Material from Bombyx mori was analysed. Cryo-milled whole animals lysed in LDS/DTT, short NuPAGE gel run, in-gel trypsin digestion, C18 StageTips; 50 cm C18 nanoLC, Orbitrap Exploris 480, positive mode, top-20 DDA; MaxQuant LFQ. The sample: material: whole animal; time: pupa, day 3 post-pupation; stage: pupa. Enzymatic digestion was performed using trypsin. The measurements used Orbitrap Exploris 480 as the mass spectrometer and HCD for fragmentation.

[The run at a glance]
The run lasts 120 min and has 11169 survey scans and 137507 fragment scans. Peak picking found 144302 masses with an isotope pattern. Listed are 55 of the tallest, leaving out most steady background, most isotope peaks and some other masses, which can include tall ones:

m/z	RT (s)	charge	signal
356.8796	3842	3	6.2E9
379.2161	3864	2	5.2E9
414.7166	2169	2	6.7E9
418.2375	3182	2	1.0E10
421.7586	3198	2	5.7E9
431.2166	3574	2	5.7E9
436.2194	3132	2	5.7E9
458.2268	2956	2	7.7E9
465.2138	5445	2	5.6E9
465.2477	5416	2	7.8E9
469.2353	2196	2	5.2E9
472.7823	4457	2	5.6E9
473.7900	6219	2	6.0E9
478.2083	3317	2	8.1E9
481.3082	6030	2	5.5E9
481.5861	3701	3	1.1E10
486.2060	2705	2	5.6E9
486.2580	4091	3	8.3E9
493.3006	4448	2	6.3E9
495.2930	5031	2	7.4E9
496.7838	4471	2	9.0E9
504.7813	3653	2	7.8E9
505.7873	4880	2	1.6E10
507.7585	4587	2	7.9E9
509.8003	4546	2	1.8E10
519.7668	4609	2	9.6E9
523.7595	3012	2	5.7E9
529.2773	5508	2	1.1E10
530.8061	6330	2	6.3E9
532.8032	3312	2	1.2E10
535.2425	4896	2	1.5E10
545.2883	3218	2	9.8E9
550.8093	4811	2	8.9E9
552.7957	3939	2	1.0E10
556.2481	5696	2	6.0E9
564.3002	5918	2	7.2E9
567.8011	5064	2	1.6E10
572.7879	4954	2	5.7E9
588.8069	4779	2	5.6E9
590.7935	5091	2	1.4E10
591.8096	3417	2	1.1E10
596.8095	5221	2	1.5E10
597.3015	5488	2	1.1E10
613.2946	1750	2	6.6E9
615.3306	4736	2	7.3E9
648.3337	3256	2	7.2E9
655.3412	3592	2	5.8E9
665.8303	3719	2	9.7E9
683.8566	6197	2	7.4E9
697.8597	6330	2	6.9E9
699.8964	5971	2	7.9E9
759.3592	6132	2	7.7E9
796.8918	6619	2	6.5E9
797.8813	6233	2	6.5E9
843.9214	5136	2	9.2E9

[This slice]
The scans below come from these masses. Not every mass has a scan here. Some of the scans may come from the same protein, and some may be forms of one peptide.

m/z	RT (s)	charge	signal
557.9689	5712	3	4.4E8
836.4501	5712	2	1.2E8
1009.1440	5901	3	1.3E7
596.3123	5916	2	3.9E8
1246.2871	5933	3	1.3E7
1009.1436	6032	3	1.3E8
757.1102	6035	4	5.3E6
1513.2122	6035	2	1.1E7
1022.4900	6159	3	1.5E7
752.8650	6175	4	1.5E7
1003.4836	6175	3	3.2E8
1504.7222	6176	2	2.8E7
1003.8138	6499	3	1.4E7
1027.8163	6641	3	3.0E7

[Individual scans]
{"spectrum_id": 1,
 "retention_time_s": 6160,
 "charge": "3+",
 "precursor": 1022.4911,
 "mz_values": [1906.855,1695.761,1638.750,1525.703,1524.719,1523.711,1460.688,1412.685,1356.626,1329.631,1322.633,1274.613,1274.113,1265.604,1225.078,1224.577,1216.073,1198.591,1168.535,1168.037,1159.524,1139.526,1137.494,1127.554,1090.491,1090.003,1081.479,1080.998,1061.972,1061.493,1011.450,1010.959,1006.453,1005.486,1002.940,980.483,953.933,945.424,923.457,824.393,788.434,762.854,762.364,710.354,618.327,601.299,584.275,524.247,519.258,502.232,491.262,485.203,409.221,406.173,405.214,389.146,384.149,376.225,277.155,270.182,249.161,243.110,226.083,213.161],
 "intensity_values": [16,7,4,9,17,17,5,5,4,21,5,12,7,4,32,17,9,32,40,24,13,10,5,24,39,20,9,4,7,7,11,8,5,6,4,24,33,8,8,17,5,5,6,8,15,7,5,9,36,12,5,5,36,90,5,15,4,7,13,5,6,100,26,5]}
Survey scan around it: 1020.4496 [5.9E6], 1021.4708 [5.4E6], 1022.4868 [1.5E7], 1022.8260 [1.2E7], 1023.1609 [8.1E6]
Ion assignments: 213.161: internal LV | 226.083: b2-NH3 | 243.110: b2 | 249.161: internal YL-CO | 270.182: internal VLG | 277.155: internal YL | 376.225: internal YLV | 389.146: b3-NH3 | 405.214: internal QYL | 406.173: b3 | 409.221: y3 | 491.262: a4 | 502.232: b4-NH3 | 519.258: b4 | 524.247: y4 | 601.299: b5-NH3 | 618.327: b5 | 710.354: y6 | 762.364: y13^2 | 788.434: b7 | 824.393: y7 | 923.457: y8 | 945.424: y17-NH3^2 | 953.933: y17^2 | 980.483: y9 | 1010.959: y18^2 | 1081.479: y20-NH3^2 | 1127.554: y10 | 1139.526: y21^2 | 1159.524: y22-NH3^2 | 1168.037: y22^2 | 1168.535: y22^2 isotope | 1198.591: y11 | 1216.073: y23-NH3^2 | 1224.577: y23^2 | 1225.078: y23^2 isotope | 1265.604: y24-NH3^2 | 1274.113: y24^2 | 1274.613: y24^2 isotope | 1329.631: y12 | 1523.711: y13 | 1524.719: y13 isotope | 1638.750: y14 | 1695.761: y15 | 1906.855: y17
Top hit: NQYLVLGVGTNPNGDH(cam)MAFGVNSVDSFR (prob. 90%)

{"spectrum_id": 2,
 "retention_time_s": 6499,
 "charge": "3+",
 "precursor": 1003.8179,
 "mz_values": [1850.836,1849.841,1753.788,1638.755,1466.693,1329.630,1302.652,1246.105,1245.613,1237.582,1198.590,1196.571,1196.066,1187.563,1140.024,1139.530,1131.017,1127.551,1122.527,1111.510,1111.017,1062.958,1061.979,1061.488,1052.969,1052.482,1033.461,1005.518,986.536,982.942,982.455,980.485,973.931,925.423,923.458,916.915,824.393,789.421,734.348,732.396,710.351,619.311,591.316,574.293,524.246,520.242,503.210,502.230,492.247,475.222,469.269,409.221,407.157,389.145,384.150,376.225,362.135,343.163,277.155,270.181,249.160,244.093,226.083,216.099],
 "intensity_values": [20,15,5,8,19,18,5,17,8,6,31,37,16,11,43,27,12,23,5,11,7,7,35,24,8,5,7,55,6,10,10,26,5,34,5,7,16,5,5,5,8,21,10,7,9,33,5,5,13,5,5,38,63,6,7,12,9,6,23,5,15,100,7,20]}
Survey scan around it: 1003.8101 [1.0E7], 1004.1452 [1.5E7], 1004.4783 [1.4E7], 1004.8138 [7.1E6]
Against scan 1, this peptide measures about 56.02 Da lighter. The peaks in common include that scan's y4, y6, y7, y8, y9, y10, y11 and y12. Moved by the same mass: scan 1's b7 to 732.396 (b6 here).
Ion assignments: 216.099: a2 | 226.083: b2-H2O | 244.093: b2 | 249.160: internal YL-CO | 270.181: internal VLG | 277.155: internal YL | 376.225: internal YLV | 389.145: b3-H2O | 407.157: b3 | 409.221: y3 | 492.247: a4 | 502.230: b4-H2O | 503.210: b4-NH3 | 520.242: b4 | 524.246: y4 | 591.316: a5 | 619.311: b5 | 710.351: y6 | 732.396: b6 | 789.421: b7 | 824.393: y7 | 916.915: y17-NH3^2 | 923.458: y8 | 925.423: y17^2 | 973.931: y18-NH3^2 | 980.485: y9 | 982.455: y18^2 | 1052.482: y20-H2O^2 | 1052.969: y20-NH3^2 | 1061.488: y20^2 | 1111.017: y21^2 | 1111.510: y21^2 isotope | 1127.551: y10 | 1131.017: y22-NH3^2 | 1139.530: y22^2 | 1140.024: y22^2 isotope | 1187.563: y23-NH3^2 | 1196.066: y23^2 | 1196.571: y23^2 isotope | 1198.590: y11 | 1245.613: y24^2 | 1246.105: y24^2 isotope | 1329.630: y12 | 1466.693: y13 | 1638.755: y15 | 1849.841: y17 | 1850.836: y17 isotope
Top hit: N(deam)QYLVLGVGTNPNGDHMAFGVNSVDSFR (prob. 70%); or NQ(deam)YLVLGVGTNPNGDHMAFGVNSVDSFR (prob. 15%)
Positional isomers that this scan does not fully resolve.

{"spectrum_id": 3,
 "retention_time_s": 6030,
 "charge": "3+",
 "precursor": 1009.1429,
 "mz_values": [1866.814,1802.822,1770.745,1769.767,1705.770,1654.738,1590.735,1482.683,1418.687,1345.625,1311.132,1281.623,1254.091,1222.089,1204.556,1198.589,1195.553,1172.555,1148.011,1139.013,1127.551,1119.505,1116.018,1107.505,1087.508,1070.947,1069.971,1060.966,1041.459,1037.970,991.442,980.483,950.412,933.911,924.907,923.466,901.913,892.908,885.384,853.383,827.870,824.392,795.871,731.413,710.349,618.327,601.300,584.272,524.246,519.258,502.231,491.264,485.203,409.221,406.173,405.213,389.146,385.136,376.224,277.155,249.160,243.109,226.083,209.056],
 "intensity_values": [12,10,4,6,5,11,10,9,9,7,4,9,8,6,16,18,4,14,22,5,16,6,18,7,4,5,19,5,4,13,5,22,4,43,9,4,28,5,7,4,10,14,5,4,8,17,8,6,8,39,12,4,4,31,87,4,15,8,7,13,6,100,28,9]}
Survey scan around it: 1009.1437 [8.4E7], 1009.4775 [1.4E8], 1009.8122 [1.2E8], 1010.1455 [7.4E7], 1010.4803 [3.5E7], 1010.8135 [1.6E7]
Compared with scan 1, the neutral mass is about 40.04 Da lighter. The peaks in common include scan 1's y3, y4, y6, y7, y8, y9, y10 and y11. Moved by the same mass, divided by the ion's charge: that scan's y17 to 1866.814, y17^2 to 933.911, y21^2 to 1119.505, y22^2 to 1148.011, y23^2 to 1204.556.
Ion assignments: 226.083: b2-NH3 | 243.109: b2 | 249.160: internal YL-CO | 277.155: internal YL | 376.224: internal YLV | 385.136: internal PN(deam)GD | 389.146: b3-NH3 | 405.213: internal QYL | 406.173: b3 | 409.221: y3 | 491.264: a4 | 502.231: b4-NH3 | 519.258: b4 | 524.246: y4 | 601.300: b5-NH3 | 618.327: b5 | 710.349: y6 | 731.413: b6 | 795.871: y15-CH4SO^2 | 824.392: y7 | 827.870: y15^2 | 853.383: y16-CH4SO^2 | 885.384: y16^2 | 901.913: y17-CH4SO^2 | 923.466: y8 | 924.907: y17-H2O^2 | 933.911: y17^2 | 980.483: y9 | 1037.970: y20-CH4SO^2 | 1041.459: y19^2 | 1060.966: y20-H2O^2 | 1069.971: y20^2 | 1087.508: y21-CH4SO^2 | 1116.018: y22-CH4SO^2 | 1119.505: y21^2 | 1127.551: y10 | 1139.013: y22-H2O^2 | 1148.011: y22^2 | 1172.555: y23-CH4SO^2 | 1195.553: y23-H2O^2 | 1198.589: y11 | 1204.556: y23^2 | 1222.089: y24-CH4SO^2 | 1254.091: y24^2 | 1281.623: y12-CH4SO | 1345.625: y12 | 1418.687: y13-CH4SO | 1482.683: y13 | 1590.735: y15-CH4SO | 1654.738: y15 | 1705.770: y16-CH4SO | 1769.767: y16 | 1802.822: y17-CH4SO | 1866.814: y17
Top hit: NQYLVLGVGTNPN(deam)GDHM(ox)AFGVNSVDSFR (prob. 99%)

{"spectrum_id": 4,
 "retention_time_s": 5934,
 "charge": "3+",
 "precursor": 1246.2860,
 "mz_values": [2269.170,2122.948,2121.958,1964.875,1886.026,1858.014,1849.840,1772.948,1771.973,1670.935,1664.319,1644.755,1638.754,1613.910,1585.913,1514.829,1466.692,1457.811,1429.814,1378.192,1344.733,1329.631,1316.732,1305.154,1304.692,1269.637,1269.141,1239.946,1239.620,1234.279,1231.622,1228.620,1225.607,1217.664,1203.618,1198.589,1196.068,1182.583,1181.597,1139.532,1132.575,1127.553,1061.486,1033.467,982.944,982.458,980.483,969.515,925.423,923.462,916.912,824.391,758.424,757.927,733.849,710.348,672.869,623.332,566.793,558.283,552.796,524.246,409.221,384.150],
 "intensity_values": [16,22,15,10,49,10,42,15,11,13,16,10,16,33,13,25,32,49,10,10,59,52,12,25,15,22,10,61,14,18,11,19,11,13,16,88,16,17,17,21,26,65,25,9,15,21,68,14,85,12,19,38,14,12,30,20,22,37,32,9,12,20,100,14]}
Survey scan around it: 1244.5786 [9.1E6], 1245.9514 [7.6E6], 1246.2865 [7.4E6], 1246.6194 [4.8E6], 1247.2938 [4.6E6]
Ion assignments: 384.150: internal PNGD | 409.221: y3 | 524.246: y4 | 558.283: b9-NH3^2 | 566.793: b9^2 | 623.332: b10^2 | 672.869: b11^2 | 710.348: y6 | 733.849: y13^2 | 757.927: b13^2 | 758.424: b13^2 isotope | 824.391: y7 | 916.912: y17-NH3^2 | 923.462: y8 | 925.423: y17^2 | 969.515: b8 | 980.483: y9 | 1061.486: y20^2 | 1127.553: y10 | 1132.575: b9 | 1139.532: y22^2 | 1196.068: y23^2 | 1198.589: y11 | 1203.618: b22^2 | 1239.620: precursor-H2O^3 | 1239.946: precursor-NH3^3 | 1269.141: b23^2 | 1269.637: b23^2 isotope | 1316.732: a11 | 1329.631: y12 | 1344.733: b11 | 1378.192: b25^2 | 1429.814: a12 | 1457.811: b12 | 1466.692: y13 | 1514.829: b13 | 1585.913: a14 | 1613.910: b14 | 1638.754: y15 | 1670.935: b15 | 1771.973: b16 | 1849.840: y17 | 1886.026: b17 | 2121.958: y20 | 2122.948: y20 isotope | 2269.170: b21
Top hit: ILNTERNQYLVLGVGTNPNGDHMAFGVNSVDSFR via the M+2 peak (prob. 99%)

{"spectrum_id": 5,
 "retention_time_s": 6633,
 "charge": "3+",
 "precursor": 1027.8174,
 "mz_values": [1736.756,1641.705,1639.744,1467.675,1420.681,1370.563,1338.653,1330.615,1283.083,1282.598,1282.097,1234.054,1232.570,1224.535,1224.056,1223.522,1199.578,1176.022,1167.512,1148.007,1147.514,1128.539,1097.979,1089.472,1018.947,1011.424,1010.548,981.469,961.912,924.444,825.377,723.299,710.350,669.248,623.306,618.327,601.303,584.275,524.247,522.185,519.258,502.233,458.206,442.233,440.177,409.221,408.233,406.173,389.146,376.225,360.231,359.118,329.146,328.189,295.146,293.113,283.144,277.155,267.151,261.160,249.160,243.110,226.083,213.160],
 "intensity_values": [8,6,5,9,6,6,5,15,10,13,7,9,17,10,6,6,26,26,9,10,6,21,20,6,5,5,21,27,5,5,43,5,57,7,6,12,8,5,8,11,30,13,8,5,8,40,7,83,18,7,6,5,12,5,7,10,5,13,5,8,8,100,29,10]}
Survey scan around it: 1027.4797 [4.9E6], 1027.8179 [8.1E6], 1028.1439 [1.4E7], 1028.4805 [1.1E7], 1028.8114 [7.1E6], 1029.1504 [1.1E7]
Ion assignments: 213.160: internal LV | 226.083: b2-NH3 | 243.110: b2 | 249.160: internal YL-CO | 277.155: internal YL | 376.225: internal YLV | 389.146: b3-NH3 | 406.173: b3 | 409.221: y3 | 502.233: b4-NH3 | 519.258: b4 | 524.247: y4 | 601.303: b5-NH3 | 618.327: b5 | 623.306: y5 | 710.350: y6 | 961.912: y17^2 | 1018.947: y18^2 | 1089.472: y20-NH3^2 | 1097.979: y20^2 | 1147.514: y21^2 | 1148.007: y21^2 isotope | 1167.512: y22-NH3^2 | 1176.022: y22^2 | 1224.056: y23-NH3^2 | 1232.570: y23^2 | 1282.097: y24^2 | 1282.598: y24^2 isotope | 1338.653: y25^2
Top hit: NQYLVLGVGTNPNGDH(cam)M(ox)AFGVNSVDSFR (prob. 35%); or NQYLVLGVGTNPNGD(cam)HM(ox)AFGVNSVDSFR (prob. 5%)
Positional isomers that this scan does not fully resolve.

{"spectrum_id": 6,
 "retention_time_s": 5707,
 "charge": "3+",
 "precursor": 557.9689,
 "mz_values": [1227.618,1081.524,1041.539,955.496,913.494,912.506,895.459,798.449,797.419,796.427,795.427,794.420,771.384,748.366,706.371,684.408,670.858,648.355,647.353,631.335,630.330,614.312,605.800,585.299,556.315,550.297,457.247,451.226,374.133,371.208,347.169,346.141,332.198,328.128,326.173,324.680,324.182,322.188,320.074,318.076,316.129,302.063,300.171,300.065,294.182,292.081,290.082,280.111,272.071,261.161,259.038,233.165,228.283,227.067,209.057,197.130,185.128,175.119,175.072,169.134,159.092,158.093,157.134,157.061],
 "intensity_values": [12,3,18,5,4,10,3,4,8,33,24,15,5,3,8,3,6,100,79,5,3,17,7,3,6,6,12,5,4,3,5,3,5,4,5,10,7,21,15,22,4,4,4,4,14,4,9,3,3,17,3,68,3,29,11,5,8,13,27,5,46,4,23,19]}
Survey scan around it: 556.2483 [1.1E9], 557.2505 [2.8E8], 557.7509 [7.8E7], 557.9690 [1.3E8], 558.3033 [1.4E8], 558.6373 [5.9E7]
Ion assignments: 159.092: immonium W | 233.165: a2 | 261.161: b2 | 294.182: y2 | 332.198: b3 | 371.208: internal ALW | 457.247: y3 | 556.315: y4 | 605.800: y9-NH3^2 | 614.312: y9^2 | 670.858: y10^2 | 684.408: y5 | 706.371: y11^2 | 798.449: y6 | 895.459: y7-NH3 | 912.506: y7 | 1041.539: y8 | 1227.618: y9
Top hit: FIALWENNKVYFK (prob. 99%)

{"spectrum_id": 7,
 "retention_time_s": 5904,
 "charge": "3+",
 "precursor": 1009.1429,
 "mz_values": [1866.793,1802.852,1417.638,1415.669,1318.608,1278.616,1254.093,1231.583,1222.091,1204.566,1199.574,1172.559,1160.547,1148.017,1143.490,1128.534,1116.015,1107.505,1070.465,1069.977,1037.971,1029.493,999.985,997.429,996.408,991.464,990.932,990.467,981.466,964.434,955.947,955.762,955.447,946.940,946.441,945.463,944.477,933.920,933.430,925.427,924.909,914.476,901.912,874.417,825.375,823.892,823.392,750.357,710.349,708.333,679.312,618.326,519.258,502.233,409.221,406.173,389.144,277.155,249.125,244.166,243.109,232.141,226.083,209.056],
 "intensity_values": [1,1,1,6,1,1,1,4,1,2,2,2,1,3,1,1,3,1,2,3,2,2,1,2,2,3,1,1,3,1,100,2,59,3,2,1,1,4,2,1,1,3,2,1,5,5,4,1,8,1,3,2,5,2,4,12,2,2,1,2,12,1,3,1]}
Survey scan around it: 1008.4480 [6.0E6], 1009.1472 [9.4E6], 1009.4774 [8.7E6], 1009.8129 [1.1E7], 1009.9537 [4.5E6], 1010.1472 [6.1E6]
The same precursor as scan 3, but 2 min earlier. A modification may sit on another residue here, which would move the fragments between the two sites. The peaks in common include that scan's b3, b4, b5, y3, y6, y20^2, y22^2 and y24^2.
Ion assignments: 226.083: b2-NH3 | 243.109: b2 | 389.144: b3-NH3 | 406.173: b3 | 409.221: y3 | 502.233: b4-NH3 | 519.258: b4 | 618.326: b5 | 710.349: y6 | 825.375: y7 | 924.909: y17-H2O^2 | 964.434: y9-NH3 | 981.466: y9 | 990.932: y18^2 | 1037.971: y20-CH4SO^2 | 1069.977: y20^2 | 1116.015: y22-CH4SO^2 | 1128.534: y10 | 1148.017: y22^2 | 1199.574: y11 | 1222.091: y24-CH4SO^2 | 1254.093: y24^2 | 1417.638: b27-NH3^2
Top hit: NQYLVLGVGTNPNGDHM(ox)AFGVN(deam)SVDSFR (prob. 90%)

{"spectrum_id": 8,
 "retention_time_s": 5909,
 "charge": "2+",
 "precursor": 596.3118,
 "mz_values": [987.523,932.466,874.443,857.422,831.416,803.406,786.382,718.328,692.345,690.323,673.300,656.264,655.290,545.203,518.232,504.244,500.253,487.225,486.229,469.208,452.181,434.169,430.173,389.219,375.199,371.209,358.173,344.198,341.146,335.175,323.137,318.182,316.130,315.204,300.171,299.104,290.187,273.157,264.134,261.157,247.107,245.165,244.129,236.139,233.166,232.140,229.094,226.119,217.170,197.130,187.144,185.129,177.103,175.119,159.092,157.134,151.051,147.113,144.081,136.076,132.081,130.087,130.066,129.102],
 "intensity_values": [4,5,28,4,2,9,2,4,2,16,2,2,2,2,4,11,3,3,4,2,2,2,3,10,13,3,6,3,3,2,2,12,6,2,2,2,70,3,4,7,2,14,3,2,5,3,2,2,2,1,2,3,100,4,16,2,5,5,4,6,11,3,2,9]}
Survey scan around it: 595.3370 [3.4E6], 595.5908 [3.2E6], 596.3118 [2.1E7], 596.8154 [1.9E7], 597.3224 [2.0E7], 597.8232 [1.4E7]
Ion assignments: 129.102: y1-H2O | 130.087: y1-NH3 | 147.113: y1 | 157.134: internal IA-CO | 159.092: immonium W | 177.103: a1 | 185.129: internal IA | 229.094: internal NN | 244.129: y2-NH3 | 261.157: y2 | 290.187: a2 | 300.171: b2-H2O | 316.130: internal WE | 318.182: b2 | 358.173: y3-NH3 | 371.209: b3-H2O | 375.199: y3 | 389.219: b3 | 430.173: internal WEN | 486.229: y4-H2O | 500.253: internal ALWE | 504.244: y4 | 673.300: y5-NH3 | 690.323: y5 | 786.382: y6-NH3 | 803.406: y6 | 857.422: y7-NH3 | 874.443: y7 | 987.523: y8
Top hit: (cam)-FIALWENNK (prob. 85%)

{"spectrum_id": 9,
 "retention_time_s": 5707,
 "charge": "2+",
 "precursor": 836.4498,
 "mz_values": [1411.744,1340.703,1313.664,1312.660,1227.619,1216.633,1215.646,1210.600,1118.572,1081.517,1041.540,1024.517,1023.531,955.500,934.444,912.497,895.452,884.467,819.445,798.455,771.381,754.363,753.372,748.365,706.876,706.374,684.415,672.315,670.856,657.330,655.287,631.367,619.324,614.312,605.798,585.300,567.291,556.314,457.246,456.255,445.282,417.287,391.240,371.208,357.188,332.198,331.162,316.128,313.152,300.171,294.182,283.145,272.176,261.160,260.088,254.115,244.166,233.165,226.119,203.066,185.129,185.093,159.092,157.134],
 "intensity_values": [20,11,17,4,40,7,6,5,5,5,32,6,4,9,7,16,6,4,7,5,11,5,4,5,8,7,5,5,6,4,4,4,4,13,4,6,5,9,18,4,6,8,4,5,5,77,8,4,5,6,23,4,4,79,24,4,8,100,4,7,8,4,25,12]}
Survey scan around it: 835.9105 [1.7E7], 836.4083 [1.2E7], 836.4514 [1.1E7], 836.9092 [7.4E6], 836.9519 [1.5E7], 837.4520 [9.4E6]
Same neutral mass as scan 6, at another charge and at about the same time. The peaks in common include that scan's y5, y6, y7, y8, y9, y9^2, y10^2 and y11^2.
Ion assignments: 157.134: internal IA-CO | 159.092: immonium W | 185.129: internal IA | 233.165: a2 | 261.160: b2 | 272.176: internal LW-CO | 294.182: y2 | 300.171: internal LW | 316.128: internal WE | 332.198: b3 | 357.188: internal NNK | 371.208: internal ALW | 417.287: a4 | 445.282: b4 | 456.255: internal NNKV | 457.246: y3 | 556.314: y4 | 605.798: y9-NH3^2 | 614.312: y9^2 | 631.367: b5 | 670.856: y10^2 | 684.415: y5 | 706.374: y11^2 | 706.876: y11^2 isotope | 798.455: y6 | 912.497: y7 | 1023.531: y8-H2O | 1024.517: y8-NH3 | 1041.540: y8 | 1210.600: y9-NH3 | 1215.646: b10 | 1227.619: y9 | 1340.703: y10 | 1411.744: y11
Top hit: FIALWENNKVYFK (prob. 99%)

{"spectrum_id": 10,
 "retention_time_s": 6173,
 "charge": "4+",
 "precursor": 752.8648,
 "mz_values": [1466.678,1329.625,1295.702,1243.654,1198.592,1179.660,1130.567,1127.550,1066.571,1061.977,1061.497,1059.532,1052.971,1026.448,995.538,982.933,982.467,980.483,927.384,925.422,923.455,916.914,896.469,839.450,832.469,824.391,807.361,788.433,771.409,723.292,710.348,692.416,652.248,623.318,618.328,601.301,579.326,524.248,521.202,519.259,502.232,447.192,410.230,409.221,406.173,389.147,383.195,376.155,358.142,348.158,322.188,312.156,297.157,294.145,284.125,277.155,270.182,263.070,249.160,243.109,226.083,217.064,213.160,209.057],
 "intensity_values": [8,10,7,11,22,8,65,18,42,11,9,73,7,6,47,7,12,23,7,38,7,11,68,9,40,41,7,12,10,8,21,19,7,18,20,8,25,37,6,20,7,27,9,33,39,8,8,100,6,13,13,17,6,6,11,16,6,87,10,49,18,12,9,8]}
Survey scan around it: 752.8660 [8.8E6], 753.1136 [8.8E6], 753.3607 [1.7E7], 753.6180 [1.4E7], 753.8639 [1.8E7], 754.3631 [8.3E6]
Compared with scan 1, this peptide measures about 57.02 Da lighter. Recurring here: scan 1's y4, y6, y7, y8, y9, y10, y11 and y12. Moved by the same mass, divided by the ion's charge: scan 1's y13 to 1466.678, y17^2 to 925.422.
Ion assignments: 226.083: b2-NH3 | 243.109: b2 | 270.182: internal VLG | 322.188: y2 | 389.147: b3-NH3 | 406.173: b3 | 409.221: y3 | 502.232: b4-NH3 | 519.259: b4 | 524.248: y4 | 601.301: b5-NH3 | 618.328: b5 | 623.318: y5 | 652.248: internal PNGDHM | 710.348: y6 | 771.409: b7-NH3 | 788.433: b7 | 807.361: y7-NH3 | 824.391: y7 | 916.914: y17-NH3^2 | 923.455: y8 | 925.422: y17^2 | 980.483: y9 | 1052.971: y20-NH3^2 | 1127.550: y10 | 1198.592: y11 | 1329.625: y12 | 1466.678: y13
Top hit: NQYLVLGVGTNPNGDHMAFGVNSVDSFR (prob. 99%)

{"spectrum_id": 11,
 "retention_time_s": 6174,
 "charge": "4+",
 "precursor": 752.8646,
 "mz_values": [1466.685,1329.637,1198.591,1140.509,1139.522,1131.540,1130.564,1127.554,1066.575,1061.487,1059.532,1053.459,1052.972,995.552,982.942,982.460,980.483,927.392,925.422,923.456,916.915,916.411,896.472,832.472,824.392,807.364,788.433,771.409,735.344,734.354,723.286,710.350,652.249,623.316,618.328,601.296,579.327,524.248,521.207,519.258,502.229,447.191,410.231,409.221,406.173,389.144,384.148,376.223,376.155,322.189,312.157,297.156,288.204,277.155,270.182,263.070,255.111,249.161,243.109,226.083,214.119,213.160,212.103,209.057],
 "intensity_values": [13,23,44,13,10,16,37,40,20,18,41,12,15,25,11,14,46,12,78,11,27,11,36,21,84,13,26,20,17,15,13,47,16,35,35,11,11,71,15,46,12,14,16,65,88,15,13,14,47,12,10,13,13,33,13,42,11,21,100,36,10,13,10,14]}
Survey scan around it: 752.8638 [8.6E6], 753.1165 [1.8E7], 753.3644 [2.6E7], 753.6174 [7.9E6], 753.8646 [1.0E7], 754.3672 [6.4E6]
Same precursor as scan 10 and at about the same time. Shared peaks include scan 10's y7, y8, y9, y10, y11, y12, y13 and y17^2.
Ion assignments: 212.103: internal NP | 213.160: internal LV | 214.119: internal VN | 226.083: b2-NH3 | 243.109: b2 | 249.161: internal YL-CO | 270.182: internal VLG | 277.155: internal YL | 322.189: y2 | 376.223: internal YLV | 389.144: b3-NH3 | 406.173: b3 | 409.221: y3 | 502.229: b4-NH3 | 519.258: b4 | 524.248: y4 | 601.296: b5-NH3 | 618.328: b5 | 623.316: y5 | 652.249: internal PNGDHM | 710.350: y6 | 771.409: b7-NH3 | 788.433: b7 | 807.364: y7-NH3 | 824.392: y7 | 916.411: y17-H2O^2 | 916.915: y17-NH3^2 | 923.456: y8 | 925.422: y17^2 | 980.483: y9 | 1052.972: y20-NH3^2 | 1061.487: y20^2 | 1127.554: y10 | 1139.522: y22^2 | 1198.591: y11 | 1329.637: y12 | 1466.685: y13
Top hit: NQYLVLGVGTNPNGDHMAFGVNSVDSFR (prob. 99%)

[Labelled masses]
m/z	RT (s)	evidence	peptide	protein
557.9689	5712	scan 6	FIALWENNKVYFK	30K protein 2 (E5EVW2)
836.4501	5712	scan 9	FIALWENNKVYFK	30K protein 2 (E5EVW2)
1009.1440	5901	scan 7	NQYLVLGVGTNPNGDHM(ox)AFGVN(deam)SVDSFR	30K protein 2 (E5EVW2)
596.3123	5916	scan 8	(cam)-FIALWENNK	30K protein 2 (E5EVW2)
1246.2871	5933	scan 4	ILNTERNQYLVLGVGTNPNGDHMAFGVNSVDSFR via the M+2 peak	30K protein 2 (E5EVW2)
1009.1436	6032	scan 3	NQYLVLGVGTNPN(deam)GDHM(ox)AFGVNSVDSFR	30K protein 2 (E5EVW2)
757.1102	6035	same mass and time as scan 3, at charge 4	NQYLVLGVGTNPN(deam)GDHM(ox)AFGVNSVDSFR	30K protein 2 (E5EVW2)
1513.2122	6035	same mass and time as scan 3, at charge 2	NQYLVLGVGTNPN(deam)GDHM(ox)AFGVNSVDSFR	30K protein 2 (E5EVW2)
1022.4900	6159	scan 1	NQYLVLGVGTNPNGDH(cam)MAFGVNSVDSFR	30K protein 2 (E5EVW2)
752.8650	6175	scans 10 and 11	NQYLVLGVGTNPNGDHMAFGVNSVDSFR	30K protein 2 (E5EVW2)
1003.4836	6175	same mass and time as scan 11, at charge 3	NQYLVLGVGTNPNGDHMAFGVNSVDSFR	30K protein 2 (E5EVW2)
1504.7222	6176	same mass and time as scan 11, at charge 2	NQYLVLGVGTNPNGDHMAFGVNSVDSFR	30K protein 2 (E5EVW2)
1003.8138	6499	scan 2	N(deam)QYLVLGVGTNPNGDHMAFGVNSVDSFR (site uncertain)	30K protein 2 (E5EVW2)
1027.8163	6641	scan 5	NQYLVLGVGTNPNGDH(cam)M(ox)AFGVNSVDSFR (only a guess)	30K protein 2 (E5EVW2), if the peptide is right

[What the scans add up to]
- Scans 1, 2, 3, 4, 6, 7, 8, 9, 10 and 11: 4 peptides of 30K protein 2 (101735447, E5EVW2). These scans cover residues 148-194 of its 256 residues. Scan 5 may belong here too.